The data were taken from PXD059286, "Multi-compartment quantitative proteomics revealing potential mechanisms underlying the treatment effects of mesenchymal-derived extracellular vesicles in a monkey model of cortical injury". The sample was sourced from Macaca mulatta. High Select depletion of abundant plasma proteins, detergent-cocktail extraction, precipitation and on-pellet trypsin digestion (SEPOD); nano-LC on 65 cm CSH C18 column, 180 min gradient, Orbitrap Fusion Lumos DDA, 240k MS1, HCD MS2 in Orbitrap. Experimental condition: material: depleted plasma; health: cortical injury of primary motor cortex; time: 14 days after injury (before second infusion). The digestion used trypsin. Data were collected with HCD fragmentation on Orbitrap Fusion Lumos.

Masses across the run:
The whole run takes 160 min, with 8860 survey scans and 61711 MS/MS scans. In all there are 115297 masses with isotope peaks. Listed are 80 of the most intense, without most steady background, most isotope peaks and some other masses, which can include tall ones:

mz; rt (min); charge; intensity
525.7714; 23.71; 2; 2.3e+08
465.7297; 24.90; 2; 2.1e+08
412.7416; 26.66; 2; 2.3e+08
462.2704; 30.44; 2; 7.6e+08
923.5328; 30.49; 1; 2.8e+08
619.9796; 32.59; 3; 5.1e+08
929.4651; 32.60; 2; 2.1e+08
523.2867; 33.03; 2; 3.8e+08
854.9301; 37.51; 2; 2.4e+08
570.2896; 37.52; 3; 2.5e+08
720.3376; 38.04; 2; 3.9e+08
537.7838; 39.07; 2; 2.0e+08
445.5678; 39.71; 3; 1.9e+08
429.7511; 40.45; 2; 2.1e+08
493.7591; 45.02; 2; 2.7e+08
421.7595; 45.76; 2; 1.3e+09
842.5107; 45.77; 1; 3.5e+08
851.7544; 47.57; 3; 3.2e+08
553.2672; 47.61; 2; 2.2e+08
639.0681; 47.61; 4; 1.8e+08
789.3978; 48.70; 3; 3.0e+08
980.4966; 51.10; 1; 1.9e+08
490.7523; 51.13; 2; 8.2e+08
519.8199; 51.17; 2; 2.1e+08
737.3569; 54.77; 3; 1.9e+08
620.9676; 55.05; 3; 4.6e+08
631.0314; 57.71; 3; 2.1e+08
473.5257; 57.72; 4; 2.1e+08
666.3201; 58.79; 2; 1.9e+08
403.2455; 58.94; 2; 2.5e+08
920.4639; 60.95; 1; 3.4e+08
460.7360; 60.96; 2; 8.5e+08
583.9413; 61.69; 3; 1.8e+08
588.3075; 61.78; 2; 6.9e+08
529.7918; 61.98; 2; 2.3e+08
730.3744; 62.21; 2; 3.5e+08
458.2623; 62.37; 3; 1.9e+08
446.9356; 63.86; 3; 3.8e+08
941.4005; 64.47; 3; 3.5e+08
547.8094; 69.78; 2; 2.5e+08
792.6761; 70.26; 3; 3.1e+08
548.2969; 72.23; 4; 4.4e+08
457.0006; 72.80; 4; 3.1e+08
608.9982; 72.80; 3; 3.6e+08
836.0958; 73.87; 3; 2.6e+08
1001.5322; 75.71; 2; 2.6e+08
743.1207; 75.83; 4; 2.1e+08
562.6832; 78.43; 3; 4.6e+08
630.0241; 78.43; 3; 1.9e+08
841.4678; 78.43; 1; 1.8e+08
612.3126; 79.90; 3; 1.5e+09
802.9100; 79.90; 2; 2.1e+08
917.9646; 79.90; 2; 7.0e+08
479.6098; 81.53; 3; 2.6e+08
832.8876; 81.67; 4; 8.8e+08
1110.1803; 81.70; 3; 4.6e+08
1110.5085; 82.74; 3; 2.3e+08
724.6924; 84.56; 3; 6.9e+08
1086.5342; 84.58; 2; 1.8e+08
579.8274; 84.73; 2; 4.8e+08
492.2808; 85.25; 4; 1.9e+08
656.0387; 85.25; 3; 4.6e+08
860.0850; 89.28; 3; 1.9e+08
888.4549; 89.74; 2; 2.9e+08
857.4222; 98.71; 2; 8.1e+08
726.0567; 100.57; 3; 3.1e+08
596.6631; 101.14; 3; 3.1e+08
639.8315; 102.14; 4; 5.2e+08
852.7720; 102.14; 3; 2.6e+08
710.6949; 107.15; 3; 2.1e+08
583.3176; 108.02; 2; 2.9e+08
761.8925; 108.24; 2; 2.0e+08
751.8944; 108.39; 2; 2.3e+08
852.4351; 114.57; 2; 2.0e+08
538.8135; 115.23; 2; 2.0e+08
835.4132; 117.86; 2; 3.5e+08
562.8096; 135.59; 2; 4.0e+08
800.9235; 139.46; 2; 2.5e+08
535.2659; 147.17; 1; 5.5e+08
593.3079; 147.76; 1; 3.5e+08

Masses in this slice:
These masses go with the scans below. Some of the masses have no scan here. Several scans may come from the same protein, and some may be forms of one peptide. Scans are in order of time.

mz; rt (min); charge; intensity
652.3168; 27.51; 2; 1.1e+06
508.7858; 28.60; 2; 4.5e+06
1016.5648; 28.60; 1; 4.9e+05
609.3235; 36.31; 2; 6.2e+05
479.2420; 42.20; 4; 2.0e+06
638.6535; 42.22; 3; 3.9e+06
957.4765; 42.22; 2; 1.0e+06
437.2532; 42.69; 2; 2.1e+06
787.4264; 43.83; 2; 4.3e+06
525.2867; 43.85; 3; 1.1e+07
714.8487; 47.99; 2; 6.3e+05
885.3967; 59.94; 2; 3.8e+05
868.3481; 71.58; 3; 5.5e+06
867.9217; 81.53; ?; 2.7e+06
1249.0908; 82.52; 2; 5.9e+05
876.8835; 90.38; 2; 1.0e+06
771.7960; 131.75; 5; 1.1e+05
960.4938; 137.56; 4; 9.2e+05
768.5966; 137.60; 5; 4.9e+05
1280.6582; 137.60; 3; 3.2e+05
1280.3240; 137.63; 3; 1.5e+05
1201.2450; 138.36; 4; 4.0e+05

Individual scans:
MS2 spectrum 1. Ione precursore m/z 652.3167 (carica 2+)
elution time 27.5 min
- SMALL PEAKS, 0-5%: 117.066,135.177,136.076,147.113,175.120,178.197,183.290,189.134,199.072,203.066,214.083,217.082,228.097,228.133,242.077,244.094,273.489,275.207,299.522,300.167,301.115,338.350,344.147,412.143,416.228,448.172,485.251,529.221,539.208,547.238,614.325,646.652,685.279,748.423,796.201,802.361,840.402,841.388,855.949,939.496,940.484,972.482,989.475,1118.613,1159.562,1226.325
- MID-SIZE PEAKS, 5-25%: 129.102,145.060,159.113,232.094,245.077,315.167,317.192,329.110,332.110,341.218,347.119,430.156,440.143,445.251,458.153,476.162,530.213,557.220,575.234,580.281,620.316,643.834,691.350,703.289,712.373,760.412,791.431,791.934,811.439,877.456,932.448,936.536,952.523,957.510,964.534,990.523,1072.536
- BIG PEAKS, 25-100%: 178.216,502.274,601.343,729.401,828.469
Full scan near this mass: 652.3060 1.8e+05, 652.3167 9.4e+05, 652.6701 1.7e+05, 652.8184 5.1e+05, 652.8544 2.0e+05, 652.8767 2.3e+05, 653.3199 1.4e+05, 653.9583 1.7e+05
Identified fragments:
m/z 189.134: y1 +R(me)
m/z 317.192: y2 +Q
m/z 445.251: y3 +Q
m/z 502.274: y4 +G
m/z 601.343: y5 +V
m/z 729.401: y6 +Q
m/z 828.469: y7 +V
m/z 957.510: y8 +E
m/z 1072.536: y9 +D
m/z 1159.562: y10 +S
m/z 145.060: b2 +SG
m/z 232.094: b3 +S
m/z 347.119: b4 +D
m/z 476.162: b5 +E
m/z 575.234: b6 +V
m/z 703.289: b7 +Q
m/z 802.361: b8 +V
m/z 300.167: y2-NH3
m/z 485.251: y4-NH3
m/z 712.373: y6-NH3
m/z 811.439: y7-NH3
m/z 939.496: y8-H2O
m/z 940.484: y8-NH3
m/z 214.083: b3-H2O
m/z 329.110: b4-H2O
m/z 458.153: b5-H2O
m/z 557.220: b6-H2O
m/z 685.279: b7-H2O
m/z 117.066: a2
m/z 547.238: a6
m/z 203.066: int(SD)
m/z 217.082: int(DE-CO)
m/z 228.133: int(VQ)
m/z 245.077: int(DE)
m/z 332.110: int(SDE)
m/z 344.147: int(DEV)
Top hit: SGSDEVQVGQQR(me) - good, 90%
Source protein: Complement C3 (C3, H9EXI6)

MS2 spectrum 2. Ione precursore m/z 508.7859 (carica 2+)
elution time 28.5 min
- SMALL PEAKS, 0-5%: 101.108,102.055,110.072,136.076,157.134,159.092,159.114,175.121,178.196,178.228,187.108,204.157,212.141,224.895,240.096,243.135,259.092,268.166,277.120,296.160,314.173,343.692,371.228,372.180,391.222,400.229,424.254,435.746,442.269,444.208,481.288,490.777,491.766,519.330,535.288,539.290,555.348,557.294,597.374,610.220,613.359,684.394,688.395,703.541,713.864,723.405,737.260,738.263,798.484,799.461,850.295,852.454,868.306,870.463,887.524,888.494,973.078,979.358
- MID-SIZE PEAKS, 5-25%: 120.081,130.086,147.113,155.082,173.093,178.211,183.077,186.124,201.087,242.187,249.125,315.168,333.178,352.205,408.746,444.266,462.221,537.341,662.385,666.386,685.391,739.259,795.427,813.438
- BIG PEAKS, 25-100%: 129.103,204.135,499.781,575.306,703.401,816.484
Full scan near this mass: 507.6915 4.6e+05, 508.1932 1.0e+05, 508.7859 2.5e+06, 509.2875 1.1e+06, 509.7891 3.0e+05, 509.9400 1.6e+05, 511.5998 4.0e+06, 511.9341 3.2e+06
Identified fragments:
m/z 147.113: y1 +K
m/z 204.135: y2 +G
m/z 333.178: y3 +E
m/z 462.221: y4 +E
m/z 575.306: y5 +L
m/z 703.401: y6 +K
m/z 352.205: y6^2
m/z 816.484: y7 +L
m/z 408.746: y7^2
m/z 887.524: y8 +A
m/z 444.266: y8^2
m/z 201.087: b2 +EA
m/z 314.173: b3 +L
m/z 442.269: b4 +K
m/z 555.348: b5 +L
m/z 684.394: b6 +E
m/z 813.438: b7 +E
m/z 870.463: b8 +G
m/z 129.103: y1-H2O
m/z 130.086: y1-NH3
m/z 186.124: y2-H2O
m/z 187.108: y2-NH3
m/z 315.168: y3-H2O
m/z 444.208: y4-H2O
m/z 557.294: y5-H2O
m/z 685.391: y6-H2O
m/z 343.692: y6-NH3^2
m/z 799.461: y7-NH3
m/z 400.229: y7-NH3^2
m/z 183.077: b2-H2O
m/z 296.160: b3-H2O
m/z 424.254: b4-H2O
m/z 537.341: b5-H2O
m/z 666.386: b6-H2O
m/z 795.427: b7-H2O
m/z 852.454: b8-H2O
m/z 102.055: a1
m/z 173.093: a2
m/z 499.781: precursor-H2O^2
m/z 242.187: int(LK)
m/z 243.135: int(LE)
m/z 259.092: int(EE)
m/z 371.228: int(KLE)
m/z 372.180: int(LEE)
m/z 101.108: imm. K
Top hit: EALKLEEGK - firm, 99%
Source protein: Complement C3 (C3, H9EXI6)

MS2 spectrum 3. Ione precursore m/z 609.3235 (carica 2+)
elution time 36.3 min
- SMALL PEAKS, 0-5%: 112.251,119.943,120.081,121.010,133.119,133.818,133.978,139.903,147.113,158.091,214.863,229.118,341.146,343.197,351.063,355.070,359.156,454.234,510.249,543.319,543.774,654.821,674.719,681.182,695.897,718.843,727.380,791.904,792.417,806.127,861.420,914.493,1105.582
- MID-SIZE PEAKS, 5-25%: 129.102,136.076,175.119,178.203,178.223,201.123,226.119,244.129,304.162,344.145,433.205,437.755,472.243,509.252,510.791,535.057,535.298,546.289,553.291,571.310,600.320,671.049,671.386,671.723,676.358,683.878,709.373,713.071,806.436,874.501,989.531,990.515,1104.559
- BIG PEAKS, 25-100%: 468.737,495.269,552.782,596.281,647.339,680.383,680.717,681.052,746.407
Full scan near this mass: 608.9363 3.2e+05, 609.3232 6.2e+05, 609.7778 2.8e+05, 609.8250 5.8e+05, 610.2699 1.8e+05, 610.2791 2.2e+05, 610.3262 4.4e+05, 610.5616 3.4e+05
Identified fragments:
m/z 175.119: y1 +R
m/z 304.162: y2 +E
m/z 433.205: y3 +E
m/z 546.289: y4 +L
m/z 647.339: y5 +T
m/z 746.407: y6 +V
m/z 874.501: y7 +K
m/z 437.755: y7^2
m/z 989.531: y8 +D
m/z 495.269: y8^2
m/z 1104.559: y9 +D
m/z 552.782: y9^2
m/z 229.118: b2 +LD
m/z 344.145: b3 +D
m/z 472.243: b4 +K
m/z 571.310: b5 +V
m/z 914.493: b8 +TLE
m/z 158.091: y1-NH3
m/z 543.774: y9-H2O^2
m/z 454.234: b4-H2O
m/z 201.123: a2
m/z 543.319: a5
m/z 600.320: precursor-H2O^2
m/z 244.129: int(DK)
m/z 343.197: int(DKV)
m/z 359.156: int(DDK)
Top hit: LDDKVTLEER - firm, 99%
Source protein: Complement C3 (C3, H9EXI6)

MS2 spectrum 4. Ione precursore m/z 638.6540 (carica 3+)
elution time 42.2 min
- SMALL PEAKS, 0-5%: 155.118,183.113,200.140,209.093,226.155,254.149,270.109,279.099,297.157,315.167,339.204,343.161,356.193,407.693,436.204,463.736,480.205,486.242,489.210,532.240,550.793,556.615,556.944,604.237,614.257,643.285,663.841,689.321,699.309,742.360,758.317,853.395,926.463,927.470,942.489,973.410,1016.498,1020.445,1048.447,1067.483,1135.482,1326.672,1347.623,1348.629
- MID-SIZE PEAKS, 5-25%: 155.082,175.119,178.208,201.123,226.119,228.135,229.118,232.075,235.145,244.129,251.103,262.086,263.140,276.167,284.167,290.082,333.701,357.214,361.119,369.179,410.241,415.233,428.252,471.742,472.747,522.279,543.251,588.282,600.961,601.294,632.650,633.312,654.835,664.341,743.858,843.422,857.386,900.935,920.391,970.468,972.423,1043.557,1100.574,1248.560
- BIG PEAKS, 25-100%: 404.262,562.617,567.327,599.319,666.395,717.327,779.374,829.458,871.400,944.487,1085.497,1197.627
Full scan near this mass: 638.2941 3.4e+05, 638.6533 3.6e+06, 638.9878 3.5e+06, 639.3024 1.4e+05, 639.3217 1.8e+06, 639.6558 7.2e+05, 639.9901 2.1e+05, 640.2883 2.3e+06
Identified fragments:
m/z 175.119: y1 +R
m/z 276.167: y2 +T
m/z 404.262: y3 +K
m/z 567.327: y4 +Y
m/z 284.167: y4^2
m/z 666.395: y5 +V
m/z 333.701: y5^2
m/z 829.458: y6 +Y
m/z 415.233: y6^2
m/z 944.487: y7 +D
m/z 472.747: y7^2
m/z 1043.557: y8 +V
m/z 522.279: y8^2
m/z 1100.574: y9 +G
m/z 550.793: y9^2
m/z 1197.627: y10 +P
m/z 599.319: y10^2
m/z 1326.672: y11 +E
m/z 663.841: y11^2
m/z 743.858: y12^2 +C(cam)
m/z 779.374: y13^2 +A
m/z 843.422: y14^2 +K
m/z 562.617: y14^3
m/z 900.935: y15^2 +D
m/z 600.961: y15^3
m/z 229.118: b2 +LD
m/z 357.214: b3 +K
m/z 428.252: b4 +A
m/z 588.282: b5 +C(cam)
m/z 717.327: b6 +E
m/z 407.693: b7^2 +P
m/z 871.400: b8 +G
m/z 436.204: b8^2
m/z 970.468: b9 +V
m/z 1085.497: b10 +D
m/z 543.251: b10^2
m/z 1248.560: b11 +Y
m/z 1347.623: b12 +V
m/z 654.835: y11-H2O^2
m/z 339.204: b3-H2O
m/z 410.241: b4-H2O
m/z 699.309: b6-H2O
m/z 853.395: b8-H2O
m/z 1067.483: b10-H2O
m/z 201.123: a2
m/z 632.650: precursor-H2O^3
m/z 155.082: int(PG)
m/z 200.140: int(KA)
m/z 232.075: int(AC(cam))
m/z 235.145: int(YV-CO)
m/z 244.129: int(DK)
m/z 251.103: int(DY-CO)
m/z 254.149: int(PGV)
m/z 262.086: int(C(cam)E-CO)
m/z 263.140: int(YV)
m/z 279.099: int(DY)
m/z 290.082: int(C(cam)E)
m/z 315.167: int(DKA)
m/z 361.119: int(AC(cam)E)
m/z 369.179: int(PGVD)
m/z 489.210: int(KAC(cam)E)
m/z 532.240: int(PGVDY)
m/z 601.294: y15^3 13C
m/z 664.341: y11^2 13C
Top hit: LDKAC(cam)EPGVDYVYKTR - firm, 99%
Source protein: Complement C3 (C3, H9EXI6)

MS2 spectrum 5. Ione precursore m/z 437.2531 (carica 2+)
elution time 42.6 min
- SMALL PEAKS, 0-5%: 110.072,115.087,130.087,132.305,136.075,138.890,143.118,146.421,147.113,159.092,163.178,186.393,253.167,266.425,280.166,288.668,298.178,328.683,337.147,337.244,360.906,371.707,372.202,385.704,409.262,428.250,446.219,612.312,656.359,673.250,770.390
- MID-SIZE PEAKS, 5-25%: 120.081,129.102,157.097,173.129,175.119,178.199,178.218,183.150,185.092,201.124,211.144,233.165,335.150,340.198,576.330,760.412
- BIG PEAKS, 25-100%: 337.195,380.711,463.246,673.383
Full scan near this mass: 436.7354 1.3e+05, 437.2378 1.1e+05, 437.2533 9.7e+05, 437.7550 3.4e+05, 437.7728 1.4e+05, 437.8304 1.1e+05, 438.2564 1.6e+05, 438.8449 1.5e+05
Identified fragments:
m/z 175.119: y1 +R
m/z 335.150: y2 +C(cam)
m/z 463.246: y3 +K
m/z 576.330: y4 +I
m/z 288.668: y4^2
m/z 673.383: y5 +P
m/z 337.195: y5^2
m/z 760.412: y6 +S
m/z 380.711: y6^2
m/z 201.124: b2 +IS
m/z 298.178: b3 +P
m/z 446.219: y3-NH3
m/z 656.359: y5-NH3
m/z 328.683: y5-NH3^2
m/z 371.707: y6-H2O^2
m/z 372.202: y6-NH3^2
m/z 280.166: b3-H2O
m/z 173.129: a2
m/z 428.250: precursor-H2O^2
m/z 157.097: int(SP-CO)
m/z 183.150: int(PI-CO)
m/z 185.092: int(SP)
m/z 211.144: int(PI)
Top hit: ISPIKC(cam)R - firm, 99%
Source protein: Complement C3 (C3, H9EXI6)

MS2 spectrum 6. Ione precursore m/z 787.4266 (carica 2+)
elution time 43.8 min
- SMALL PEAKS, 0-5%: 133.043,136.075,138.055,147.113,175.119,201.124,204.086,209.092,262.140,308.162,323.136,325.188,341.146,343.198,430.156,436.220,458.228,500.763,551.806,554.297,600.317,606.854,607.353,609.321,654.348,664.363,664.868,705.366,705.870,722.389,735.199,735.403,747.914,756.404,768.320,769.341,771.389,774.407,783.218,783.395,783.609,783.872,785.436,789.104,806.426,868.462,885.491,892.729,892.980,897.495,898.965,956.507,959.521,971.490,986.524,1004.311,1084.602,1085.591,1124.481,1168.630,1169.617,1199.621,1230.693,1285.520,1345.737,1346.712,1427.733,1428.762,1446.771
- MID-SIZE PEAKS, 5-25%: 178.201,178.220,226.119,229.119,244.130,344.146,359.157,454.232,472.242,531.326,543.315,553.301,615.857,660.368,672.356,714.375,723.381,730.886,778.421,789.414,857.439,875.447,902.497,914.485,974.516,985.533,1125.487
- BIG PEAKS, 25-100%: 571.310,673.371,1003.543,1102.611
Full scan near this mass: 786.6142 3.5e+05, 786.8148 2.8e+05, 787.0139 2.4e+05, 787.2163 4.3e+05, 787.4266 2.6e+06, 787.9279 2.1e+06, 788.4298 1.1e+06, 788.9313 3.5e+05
Relative to scan 3, the neutral mass is about 356.21 Da heavier. Recurring here: scan 3's b2, b3, b4, b5 and b8. Shifted by that mass: that scan's y1 to 531.326 (y4 here), y2 to 660.368 (y5 here), y3 to 789.414 (y6 here), y4 to 902.497 (y7 here), y5 to 1003.543 (y8 here).
Identified fragments:
m/z 147.113: y1 +K
m/z 262.140: y2 +D
m/z 531.326: y4 +RL
m/z 660.368: y5 +E
m/z 789.414: y6 +E
m/z 902.497: y7 +L
m/z 1003.543: y8 +T
m/z 1102.611: y9 +V
m/z 551.806: y9^2
m/z 615.857: y10^2 +K
m/z 1345.737: y11 +D
m/z 673.371: y11^2
m/z 730.886: y12^2 +D
m/z 229.119: b2 +LD
m/z 344.146: b3 +D
m/z 472.242: b4 +K
m/z 571.310: b5 +V
m/z 672.356: b6 +T
m/z 785.436: b7 +L
m/z 914.485: b8 +E
m/z 1199.621: b10 +ER
m/z 600.317: b10^2
m/z 1427.733: b12 +LD
m/z 714.375: b12^2
m/z 244.130: y2-H2O
m/z 985.533: y8-H2O
m/z 986.524: y8-NH3
m/z 1084.602: y9-H2O
m/z 1085.591: y9-NH3
m/z 606.854: y10-H2O^2
m/z 664.363: y11-H2O^2
m/z 454.232: b4-H2O
m/z 553.301: b5-H2O
m/z 654.348: b6-H2O
m/z 705.366: b12-H2O^2
m/z 201.124: a2
m/z 543.315: a5
m/z 778.421: precursor-H2O^2
m/z 343.198: int(DKV)
m/z 359.157: int(DDK)
m/z 458.228: int(DDKV)
m/z 607.353: y10-H2O^2 13C
m/z 664.868: y11-H2O^2 13C
m/z 705.870: b12-H2O^2 13C
Top hit: LDDKVTLEERLDK - firm, 99%
Source protein: Complement C3 (C3, H9EXI6)

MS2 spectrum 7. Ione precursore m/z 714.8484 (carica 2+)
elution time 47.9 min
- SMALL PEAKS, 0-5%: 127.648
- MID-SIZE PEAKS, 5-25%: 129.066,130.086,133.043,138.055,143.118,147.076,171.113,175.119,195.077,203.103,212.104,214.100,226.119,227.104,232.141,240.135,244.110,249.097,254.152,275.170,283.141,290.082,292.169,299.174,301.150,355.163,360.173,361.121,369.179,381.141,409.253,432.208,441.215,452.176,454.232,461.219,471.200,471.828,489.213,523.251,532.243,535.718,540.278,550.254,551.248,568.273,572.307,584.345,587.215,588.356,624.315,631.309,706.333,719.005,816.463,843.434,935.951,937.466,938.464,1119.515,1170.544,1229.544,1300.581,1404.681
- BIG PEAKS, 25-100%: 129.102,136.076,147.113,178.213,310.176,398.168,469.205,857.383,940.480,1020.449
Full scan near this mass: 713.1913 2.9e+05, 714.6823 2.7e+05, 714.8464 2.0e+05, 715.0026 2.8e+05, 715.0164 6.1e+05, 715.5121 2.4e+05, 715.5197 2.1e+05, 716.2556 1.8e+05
Identified fragments:
m/z 147.113: y1 +K
m/z 310.176: y2 +Y
m/z 409.253: y3 +V
m/z 572.307: y4 +Y
m/z 843.434: y7 +GVD
m/z 940.480: y8 +P
m/z 1229.544: y10 +C(cam)E
m/z 1300.581: y11 +A
m/z 360.173: b3 +KAC(cam)
m/z 489.213: b4 +E
m/z 857.383: b8
m/z 1020.449: b9 +Y
m/z 1119.515: b10 +V
m/z 129.102: y1-H2O
m/z 130.086: y1-NH3
m/z 471.200: b4-H2O
m/z 551.248: b10-H2O^2
m/z 461.219: a4
m/z 706.333: precursor-NH3^2
m/z 254.152: int(PGV)
m/z 361.121: int(AC(cam)E)
m/z 369.179: int(PGVD)
m/z 532.243: int(PGVDY)
m/z 631.309: int(PGVDYV)
m/z 133.043: imm. C(cam)
m/z 136.076: imm. Y
Top hit: KAC(cam)EPGVDYVYK - firm, 99%
Source protein: Complement C3 (C3, H9EXI6)

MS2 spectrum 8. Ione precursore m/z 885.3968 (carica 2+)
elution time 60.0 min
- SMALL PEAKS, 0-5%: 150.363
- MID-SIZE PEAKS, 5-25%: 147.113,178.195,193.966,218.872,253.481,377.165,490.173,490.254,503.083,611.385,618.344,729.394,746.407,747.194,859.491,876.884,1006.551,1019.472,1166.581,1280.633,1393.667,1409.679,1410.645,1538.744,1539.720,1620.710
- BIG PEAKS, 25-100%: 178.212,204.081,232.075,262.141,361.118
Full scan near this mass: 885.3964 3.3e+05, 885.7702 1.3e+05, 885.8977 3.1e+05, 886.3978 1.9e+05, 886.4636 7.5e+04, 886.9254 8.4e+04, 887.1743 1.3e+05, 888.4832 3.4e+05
Identified fragments:
m/z 147.113: y1 +K
m/z 262.141: y2 +D
m/z 377.165: y3 +D
m/z 490.254: y4 +L
m/z 618.344: y5 +K
m/z 746.407: y6 +Q
m/z 859.491: y7 +I
m/z 1006.551: y8 +F
m/z 1166.581: y9 +C(cam)
m/z 1280.633: y10 +N
m/z 1409.679: y11 +E
m/z 1538.744: y12 +E
m/z 232.075: b2 +C(cam)A
m/z 361.118: b3 +E
m/z 204.081: a2
m/z 876.884: precursor-NH3^2
Top hit: C(cam)AEENC(cam)FIQKLDDK - firm, 99%
Source protein: Complement C3 (C3, H9EXI6)

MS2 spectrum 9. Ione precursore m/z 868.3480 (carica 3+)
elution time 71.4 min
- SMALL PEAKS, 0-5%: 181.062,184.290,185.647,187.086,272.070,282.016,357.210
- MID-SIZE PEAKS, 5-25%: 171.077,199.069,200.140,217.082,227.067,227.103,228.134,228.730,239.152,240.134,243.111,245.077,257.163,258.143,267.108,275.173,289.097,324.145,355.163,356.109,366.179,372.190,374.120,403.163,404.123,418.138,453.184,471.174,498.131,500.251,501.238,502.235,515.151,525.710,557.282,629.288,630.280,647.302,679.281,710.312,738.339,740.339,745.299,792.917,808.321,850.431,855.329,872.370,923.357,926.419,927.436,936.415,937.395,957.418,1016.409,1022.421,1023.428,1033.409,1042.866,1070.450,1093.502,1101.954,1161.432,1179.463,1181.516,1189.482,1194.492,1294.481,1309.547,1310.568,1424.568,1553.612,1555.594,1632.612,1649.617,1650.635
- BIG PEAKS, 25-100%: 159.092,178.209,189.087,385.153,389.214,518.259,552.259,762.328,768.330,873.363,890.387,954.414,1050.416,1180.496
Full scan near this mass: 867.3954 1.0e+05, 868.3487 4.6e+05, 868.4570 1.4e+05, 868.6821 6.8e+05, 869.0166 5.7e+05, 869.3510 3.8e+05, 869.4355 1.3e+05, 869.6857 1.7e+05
Identified fragments:
m/z 275.173: y2 +QK
m/z 389.214: y3 +N
m/z 518.259: y4 +E
m/z 647.302: y5 +E
m/z 762.328: y6 +D
m/z 890.387: y7 +Q
m/z 1050.416: y8 +C(cam)
m/z 525.710: y8^2
m/z 1179.463: y9 +E
m/z 1294.481: y10 +D
m/z 1649.617: y13 +PEE
m/z 217.082: b2 +DT
m/z 403.163: b3 +W
m/z 502.235: b4 +V
m/z 768.330: b6 +EH
m/z 954.414: b7 +W
m/z 1180.496: b9 +PE
m/z 1309.547: b10 +E
m/z 1424.568: b11 +D
m/z 1553.612: b12 +E
m/z 257.163: y2-H2O
m/z 258.143: y2-NH3
m/z 372.190: y3-NH3
m/z 500.251: y4-H2O
m/z 501.238: y4-NH3
m/z 629.288: y5-H2O
m/z 630.280: y5-NH3
m/z 745.299: y6-NH3
m/z 872.370: y7-H2O
m/z 873.363: y7-NH3
m/z 1033.409: y8-NH3
m/z 1161.432: y9-H2O
m/z 1632.612: y13-NH3
m/z 199.069: b2-H2O
m/z 385.153: b3-H2O
m/z 936.415: b7-H2O
m/z 189.087: a2
m/z 740.339: a6
m/z 926.419: a7
m/z 227.067: int(ED-H2O)
m/z 227.103: int(PE)
m/z 243.111: int(NQ)
m/z 245.077: int(ED)
m/z 267.108: int(EH)
m/z 289.097: int(C(cam)Q)
m/z 324.145: int(HW)
m/z 356.109: int(EED-H2O)
m/z 366.179: int(VEH)
m/z 374.120: int(EED)
m/z 404.123: int(C(cam)QD)
m/z 418.138: int(EC(cam)Q)
m/z 471.174: int(PEED)
m/z 552.259: int(WVEH)
m/z 159.092: imm. W
Top hit: DTWVEHWPEEDEC(cam)QDEENQK - firm, 99%
Source protein: Complement C3 (C3, H9EXI6)

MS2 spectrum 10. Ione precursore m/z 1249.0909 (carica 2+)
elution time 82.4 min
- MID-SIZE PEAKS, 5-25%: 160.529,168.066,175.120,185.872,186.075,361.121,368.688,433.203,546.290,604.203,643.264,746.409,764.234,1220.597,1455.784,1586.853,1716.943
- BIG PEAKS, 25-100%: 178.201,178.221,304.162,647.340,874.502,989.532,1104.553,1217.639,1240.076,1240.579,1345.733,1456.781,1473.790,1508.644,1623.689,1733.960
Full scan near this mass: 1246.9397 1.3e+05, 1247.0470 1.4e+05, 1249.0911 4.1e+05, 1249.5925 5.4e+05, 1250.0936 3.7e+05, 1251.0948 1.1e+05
Compared with scan 8, this peptide measures about 727.39 Da heavier. Recurring here: scan 8's b3. Shifted by that mass: that scan's y1 to 874.502 (y7 here), y2 to 989.532 (y8 here), y3 to 1104.553 (y9 here), y4 to 1217.639 (y10 here), y5 to 1345.733 (y11 here).
Identified fragments:
m/z 175.120: y1 +R
m/z 304.162: y2 +E
m/z 433.203: y3 +E
m/z 546.290: y4 +L
m/z 647.340: y5 +T
m/z 746.409: y6 +V
m/z 874.502: y7 +K
m/z 989.532: y8 +D
m/z 1104.553: y9 +D
m/z 1217.639: y10 +L
m/z 1345.733: y11 +K
m/z 1473.790: y12 +Q
m/z 1586.853: y13 +I
m/z 1733.960: y14 +F
m/z 361.121: b3 +C(cam)AE
m/z 604.203: b5 +EN
m/z 764.234: b6 +C(cam)
m/z 1508.644: b12
m/z 1623.689: b13 +D
m/z 1455.784: y12-H2O
m/z 1456.781: y12-NH3
m/z 1716.943: y14-NH3
m/z 1240.076: precursor-H2O^2
m/z 1240.579: precursor-NH3^2
Top hit: C(cam)AEENC(cam)FIQKLDDKVTLEER - firm, 99%
Source protein: Complement C3 (C3, H9EXI6)

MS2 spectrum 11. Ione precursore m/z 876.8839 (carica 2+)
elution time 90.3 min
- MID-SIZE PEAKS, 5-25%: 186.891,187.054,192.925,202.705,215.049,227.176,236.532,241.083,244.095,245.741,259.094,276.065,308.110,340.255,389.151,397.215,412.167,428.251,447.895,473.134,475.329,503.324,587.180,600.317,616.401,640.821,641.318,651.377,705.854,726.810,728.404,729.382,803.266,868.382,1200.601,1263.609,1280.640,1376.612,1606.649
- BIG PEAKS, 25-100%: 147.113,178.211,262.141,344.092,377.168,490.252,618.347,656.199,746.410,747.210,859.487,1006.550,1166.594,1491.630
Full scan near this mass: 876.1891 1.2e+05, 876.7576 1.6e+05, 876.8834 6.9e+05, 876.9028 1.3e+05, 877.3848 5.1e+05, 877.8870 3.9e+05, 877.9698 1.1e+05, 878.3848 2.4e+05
Compared with scan 8, the neutral mass is about 17.03 Da lighter. Recurring here: that scan's y3, y4, y5, y6, y7, y8, y9 and y10. Shifted by that mass: that scan's b2 to 215.049, b3 to 344.092.
Identified fragments:
m/z 147.113: y1 +K
m/z 262.141: y2 +D
m/z 377.168: y3 +D
m/z 490.252: y4 +L
m/z 618.347: y5 +K
m/z 746.410: y6 +Q
m/z 859.487: y7 +I
m/z 1006.550: y8 +F
m/z 1166.594: y9 +C(cam)
m/z 1280.640: y10 +N
m/z 640.821: y10^2
m/z 215.049: b2 +C(pyrocam)A
m/z 344.092: b3 +E
m/z 473.134: b4 +E
m/z 587.180: b5 +N
m/z 747.210: b6 +C(cam)
m/z 1376.612: b11
m/z 1491.630: b12 +D
m/z 1606.649: b13 +D
m/z 728.404: y6-H2O
m/z 729.382: y6-NH3
m/z 1263.609: y10-NH3
m/z 187.054: a2
m/z 868.382: precursor-NH3^2
m/z 241.083: int(EE-H2O)
m/z 244.095: int(EN)
m/z 259.094: int(EE)
m/z 308.110: int(C(cam)F)
m/z 641.318: y10^2 13C
Top hit: C(pyrocam)AEENC(cam)FIQKLDDK - fair, 75%
Source protein: Complement C3 (C3, H9EXI6), if the peptide is right

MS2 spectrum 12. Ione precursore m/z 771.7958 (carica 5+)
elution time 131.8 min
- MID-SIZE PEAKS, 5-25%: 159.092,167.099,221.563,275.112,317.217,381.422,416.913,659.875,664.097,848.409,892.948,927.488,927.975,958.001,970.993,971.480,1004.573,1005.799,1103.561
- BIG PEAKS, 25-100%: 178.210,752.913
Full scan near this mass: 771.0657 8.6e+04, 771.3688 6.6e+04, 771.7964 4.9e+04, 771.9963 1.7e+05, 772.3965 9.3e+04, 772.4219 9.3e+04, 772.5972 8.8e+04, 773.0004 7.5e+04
Identified fragments:
m/z 317.217: y3 +IGK
m/z 1004.573: y9
m/z 659.875: y12^2 +GEK
m/z 752.913: y13^2 +W
m/z 927.488: y16^2 +SDF
m/z 970.993: y17^2 +S
m/z 958.001: b16^2
m/z 892.948: b15-NH3^2
m/z 159.092: imm. W
Top hit: EALKLEEGKHYLM(ox)WGLSSDFWGEKPNLSYIIGK - tentative, 60%
Source protein: Complement C3 (C3, H9EXI6), if the peptide is right

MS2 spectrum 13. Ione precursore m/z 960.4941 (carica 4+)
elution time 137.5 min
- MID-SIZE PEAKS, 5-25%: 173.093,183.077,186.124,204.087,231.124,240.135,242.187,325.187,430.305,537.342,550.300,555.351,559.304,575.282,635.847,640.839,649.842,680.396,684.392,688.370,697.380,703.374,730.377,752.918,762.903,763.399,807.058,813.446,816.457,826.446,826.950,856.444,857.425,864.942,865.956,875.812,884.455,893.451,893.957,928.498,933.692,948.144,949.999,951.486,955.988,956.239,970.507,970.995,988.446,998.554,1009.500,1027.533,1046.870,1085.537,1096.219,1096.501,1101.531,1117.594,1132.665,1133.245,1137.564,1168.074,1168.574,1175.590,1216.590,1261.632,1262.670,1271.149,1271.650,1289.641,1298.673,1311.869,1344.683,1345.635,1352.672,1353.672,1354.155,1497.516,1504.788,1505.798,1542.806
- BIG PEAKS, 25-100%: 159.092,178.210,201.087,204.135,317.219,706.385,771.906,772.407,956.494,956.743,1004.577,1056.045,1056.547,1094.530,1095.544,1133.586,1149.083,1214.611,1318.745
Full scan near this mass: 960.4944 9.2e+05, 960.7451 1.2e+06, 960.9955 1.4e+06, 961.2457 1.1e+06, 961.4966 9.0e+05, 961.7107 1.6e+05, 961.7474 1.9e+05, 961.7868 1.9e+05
Compared with scan 2, this peptide measures about 2822.39 Da heavier. The peaks in common include scan 2's b2, b5, b6, b7 and y2.
Identified fragments:
m/z 204.135: y2 +GK
m/z 317.219: y3 +I
m/z 430.305: y4 +I
m/z 680.396: y6 +SY
m/z 1004.577: y9 +PNL
m/z 1132.665: y10 +K
m/z 1318.745: y12 +GE
m/z 752.918: y13^2 +W
m/z 826.446: y14^2 +F
m/z 970.995: y17^2 +SSD
m/z 1027.533: y18^2 +L
m/z 1056.045: y19^2 +G
m/z 1149.083: y20^2 +W
m/z 1214.611: y21^2 +M
m/z 1271.149: y22^2 +L
m/z 1352.672: y23^2 +Y
m/z 1009.500: y26^3 +GKH
m/z 1095.544: y28^3 +EE
m/z 1133.245: y29^3 +L
m/z 201.087: b2 +EA
m/z 555.351: b5 +LKL
m/z 684.392: b6 +E
m/z 813.446: b7 +E
m/z 998.554: b9 +GK
m/z 1298.673: b11 +HY
m/z 649.842: b11^2
m/z 706.385: b12^2 +L
m/z 1542.806: b13 +M
m/z 771.906: b13^2
m/z 864.942: b14^2 +W
m/z 893.451: b15^2 +G
m/z 949.999: b16^2 +L
m/z 1094.530: b19^2 +SSD
m/z 1168.074: b20^2 +F
m/z 1289.641: b22^2 +WG
m/z 1354.155: b23^2 +E
m/z 186.124: y2-H2O
m/z 183.077: b2-H2O
m/z 537.342: b5-H2O
m/z 1117.594: b10-H2O
m/z 559.304: b10-H2O^2
m/z 640.839: b11-H2O^2
m/z 697.380: b12-H2O^2
m/z 762.903: b13-H2O^2
m/z 763.399: b13-NH3^2
m/z 856.444: b14-NH3^2
m/z 884.455: b15-H2O^2
m/z 1085.537: b19-H2O^2
m/z 1345.635: b23-NH3^2
m/z 173.093: a2
m/z 955.988: precursor-H2O^4
m/z 956.239: precursor-NH3^4
m/z 242.187: int(LK)
m/z 325.187: int(PNL)
m/z 575.282: int(PNLSY)
m/z 688.370: int(PNLSYI)
m/z 159.092: imm. W
m/z 772.407: b13^2 13C
m/z 826.950: y14^2 13C
m/z 893.957: b15^2 13C
m/z 956.494: precursor-NH3^4 13C
m/z 956.743: precursor-NH3^4 13C2
m/z 1056.547: y19^2 13C
m/z 1133.586: y29^3 13C
m/z 1168.574: b20^2 13C
m/z 1271.650: y22^2 13C
Top hit: EALKLEEGKHYLMWGLSSDFWGEKPNLSYIIGK - firm, 99%
Source protein: Complement C3 (C3, H9EXI6)

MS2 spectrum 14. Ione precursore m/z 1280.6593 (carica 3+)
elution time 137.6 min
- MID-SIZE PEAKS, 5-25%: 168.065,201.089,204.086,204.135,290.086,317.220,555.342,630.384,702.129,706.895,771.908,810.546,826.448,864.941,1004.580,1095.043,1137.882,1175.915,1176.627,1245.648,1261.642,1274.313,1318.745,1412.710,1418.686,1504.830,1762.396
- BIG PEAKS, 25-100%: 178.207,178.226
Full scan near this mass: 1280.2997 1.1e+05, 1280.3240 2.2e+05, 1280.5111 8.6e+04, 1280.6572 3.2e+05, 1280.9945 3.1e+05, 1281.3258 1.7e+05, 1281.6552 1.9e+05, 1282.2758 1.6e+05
Identified fragments:
m/z 204.135: y2 +GK
m/z 317.220: y3 +I
m/z 1004.580: y9
m/z 1318.745: y12 +GEK
m/z 1504.830: y13 +W
m/z 826.448: y14^2 +F
m/z 201.089: b2 +EA
m/z 771.908: b13^2
m/z 864.941: b14^2 +W
m/z 1412.710: y24-NH3^2
m/z 1274.313: precursor-H2O^3
Top hit: EALKLEEGKHYLMWGLSSDFWGEKPNLSYIIGK picked at isotope +1 - good, 90%
Source protein: Complement C3 (C3, H9EXI6)

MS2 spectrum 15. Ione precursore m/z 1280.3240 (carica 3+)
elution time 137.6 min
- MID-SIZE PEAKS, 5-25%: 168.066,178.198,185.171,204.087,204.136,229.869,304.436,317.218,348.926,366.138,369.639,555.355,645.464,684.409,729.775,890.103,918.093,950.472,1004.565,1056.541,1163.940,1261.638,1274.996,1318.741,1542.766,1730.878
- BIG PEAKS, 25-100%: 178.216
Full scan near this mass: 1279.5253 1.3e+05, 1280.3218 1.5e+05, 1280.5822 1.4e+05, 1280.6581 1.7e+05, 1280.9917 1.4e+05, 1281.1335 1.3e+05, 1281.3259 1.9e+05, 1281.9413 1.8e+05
Same neutral mass as scan 13, in a different charge state and at about the same time. Recurring here: scan 13's b5, y2, y3, y9 and y12.
Identified fragments:
m/z 204.136: y2 +GK
m/z 317.218: y3 +I
m/z 1004.565: y9
m/z 1318.741: y12 +GEK
m/z 555.355: b5
Top hit: EALKLEEGKHYLMWGLSSDFWGEKPNLSYIIGK - tentative, 60%
Source protein: Complement C3 (C3, H9EXI6), if the peptide is right

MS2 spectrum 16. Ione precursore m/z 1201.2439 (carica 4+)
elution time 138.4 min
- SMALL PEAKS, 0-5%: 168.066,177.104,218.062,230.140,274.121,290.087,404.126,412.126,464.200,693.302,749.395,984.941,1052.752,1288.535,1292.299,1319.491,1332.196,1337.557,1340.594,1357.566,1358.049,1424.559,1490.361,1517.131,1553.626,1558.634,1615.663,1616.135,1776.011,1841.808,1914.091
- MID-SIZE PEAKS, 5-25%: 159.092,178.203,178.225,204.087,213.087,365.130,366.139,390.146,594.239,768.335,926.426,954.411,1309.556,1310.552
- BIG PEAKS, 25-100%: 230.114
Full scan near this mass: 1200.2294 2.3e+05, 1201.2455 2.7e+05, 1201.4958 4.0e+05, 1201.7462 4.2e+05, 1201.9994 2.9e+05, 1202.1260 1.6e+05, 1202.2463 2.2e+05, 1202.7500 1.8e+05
Identified fragments:
m/z 230.114: y2 +PN
m/z 390.146: y3 +C(cam)
m/z 594.239: y5 +FG
m/z 693.302: y6 +V
m/z 768.335: b6
m/z 954.411: b7 +W
m/z 1309.556: b10 +PEE
m/z 1424.559: b11 +D
m/z 1553.626: b12 +E
m/z 1558.634: b24^2
m/z 213.087: y2-NH3
m/z 1615.663: y27-H2O^2
m/z 1616.135: y27-NH3^2
m/z 926.426: a7
m/z 218.062: int(GC(cam))
m/z 365.130: int(FGC(cam))
m/z 404.126: int(C(cam)QD)
m/z 464.200: int(VFGC(cam))
m/z 159.092: imm. W
m/z 1310.552: b10 13C
Top hit: DTWVEHWPEEDEC(cam)QDEENQKQC(cam)QDLGTFTENMVVFGC(cam)PN picked at isotope +1 - tentative, 45%; alternatively DTWVEHWPEEDEC(cam)QDEEN(deam)QKQC(cam)QDLGTFTENMVVFGC(cam)PN - speculative, 5%
A deamidated peptide is hard to tell from a heavier isotope of the unmodified one.
Source protein: Complement C3 (C3, H9EXI6), if the peptide is right

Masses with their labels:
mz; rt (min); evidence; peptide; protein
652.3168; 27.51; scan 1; SGSDEVQVGQQR(me); Complement C3 (H9EXI6)
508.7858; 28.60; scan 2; EALKLEEGK; Complement C3 (H9EXI6)
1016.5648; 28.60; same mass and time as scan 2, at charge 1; EALKLEEGK; Complement C3 (H9EXI6)
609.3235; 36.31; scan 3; LDDKVTLEER; Complement C3 (H9EXI6)
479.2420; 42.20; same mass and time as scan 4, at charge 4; LDKAC(cam)EPGVDYVYKTR; Complement C3 (H9EXI6)
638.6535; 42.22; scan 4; LDKAC(cam)EPGVDYVYKTR; Complement C3 (H9EXI6)
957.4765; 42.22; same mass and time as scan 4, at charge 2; LDKAC(cam)EPGVDYVYKTR; Complement C3 (H9EXI6)
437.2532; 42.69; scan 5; ISPIKC(cam)R; Complement C3 (H9EXI6)
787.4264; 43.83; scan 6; LDDKVTLEERLDK; Complement C3 (H9EXI6)
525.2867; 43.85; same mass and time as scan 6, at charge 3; LDDKVTLEERLDK; Complement C3 (H9EXI6)
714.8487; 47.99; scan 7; KAC(cam)EPGVDYVYK; Complement C3 (H9EXI6)
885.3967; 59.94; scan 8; C(cam)AEENC(cam)FIQKLDDK; Complement C3 (H9EXI6)
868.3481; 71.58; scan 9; DTWVEHWPEEDEC(cam)QDEENQK; Complement C3 (H9EXI6)
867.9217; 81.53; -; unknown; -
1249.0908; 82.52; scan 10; C(cam)AEENC(cam)FIQKLDDKVTLEER; Complement C3 (H9EXI6)
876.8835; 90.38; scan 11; C(pyrocam)AEENC(cam)FIQKLDDK (uncertain); Complement C3 (H9EXI6), if the peptide is right
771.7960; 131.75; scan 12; EALKLEEGKHYLM(ox)WGLSSDFWGEKPNLSYIIGK (uncertain); Complement C3 (H9EXI6), if the peptide is right
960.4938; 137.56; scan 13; EALKLEEGKHYLMWGLSSDFWGEKPNLSYIIGK; Complement C3 (H9EXI6)
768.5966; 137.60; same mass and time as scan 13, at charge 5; EALKLEEGKHYLMWGLSSDFWGEKPNLSYIIGK; Complement C3 (H9EXI6)
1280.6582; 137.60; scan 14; EALKLEEGKHYLMWGLSSDFWGEKPNLSYIIGK picked at isotope +1; Complement C3 (H9EXI6)
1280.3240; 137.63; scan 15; EALKLEEGKHYLMWGLSSDFWGEKPNLSYIIGK (uncertain); Complement C3 (H9EXI6), if the peptide is right
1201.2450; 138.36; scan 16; DTWVEHWPEEDEC(cam)QDEENQKQC(cam)QDLGTFTENMVVFGC(cam)PN picked at isotope +1 (only a guess); Complement C3 (H9EXI6), if the peptide is right

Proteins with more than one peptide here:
- Scans 1, 2, 3, 4, 5, 6, 7, 8, 9, 10, 13 and 14: 11 peptides of Complement C3 (C3, H9EXI6). These scans cover residues 1513-1548, 1571-1582 and 1585-1644 of its 1663 residues. Scans 11, 12, 15 and 16 may belong here too.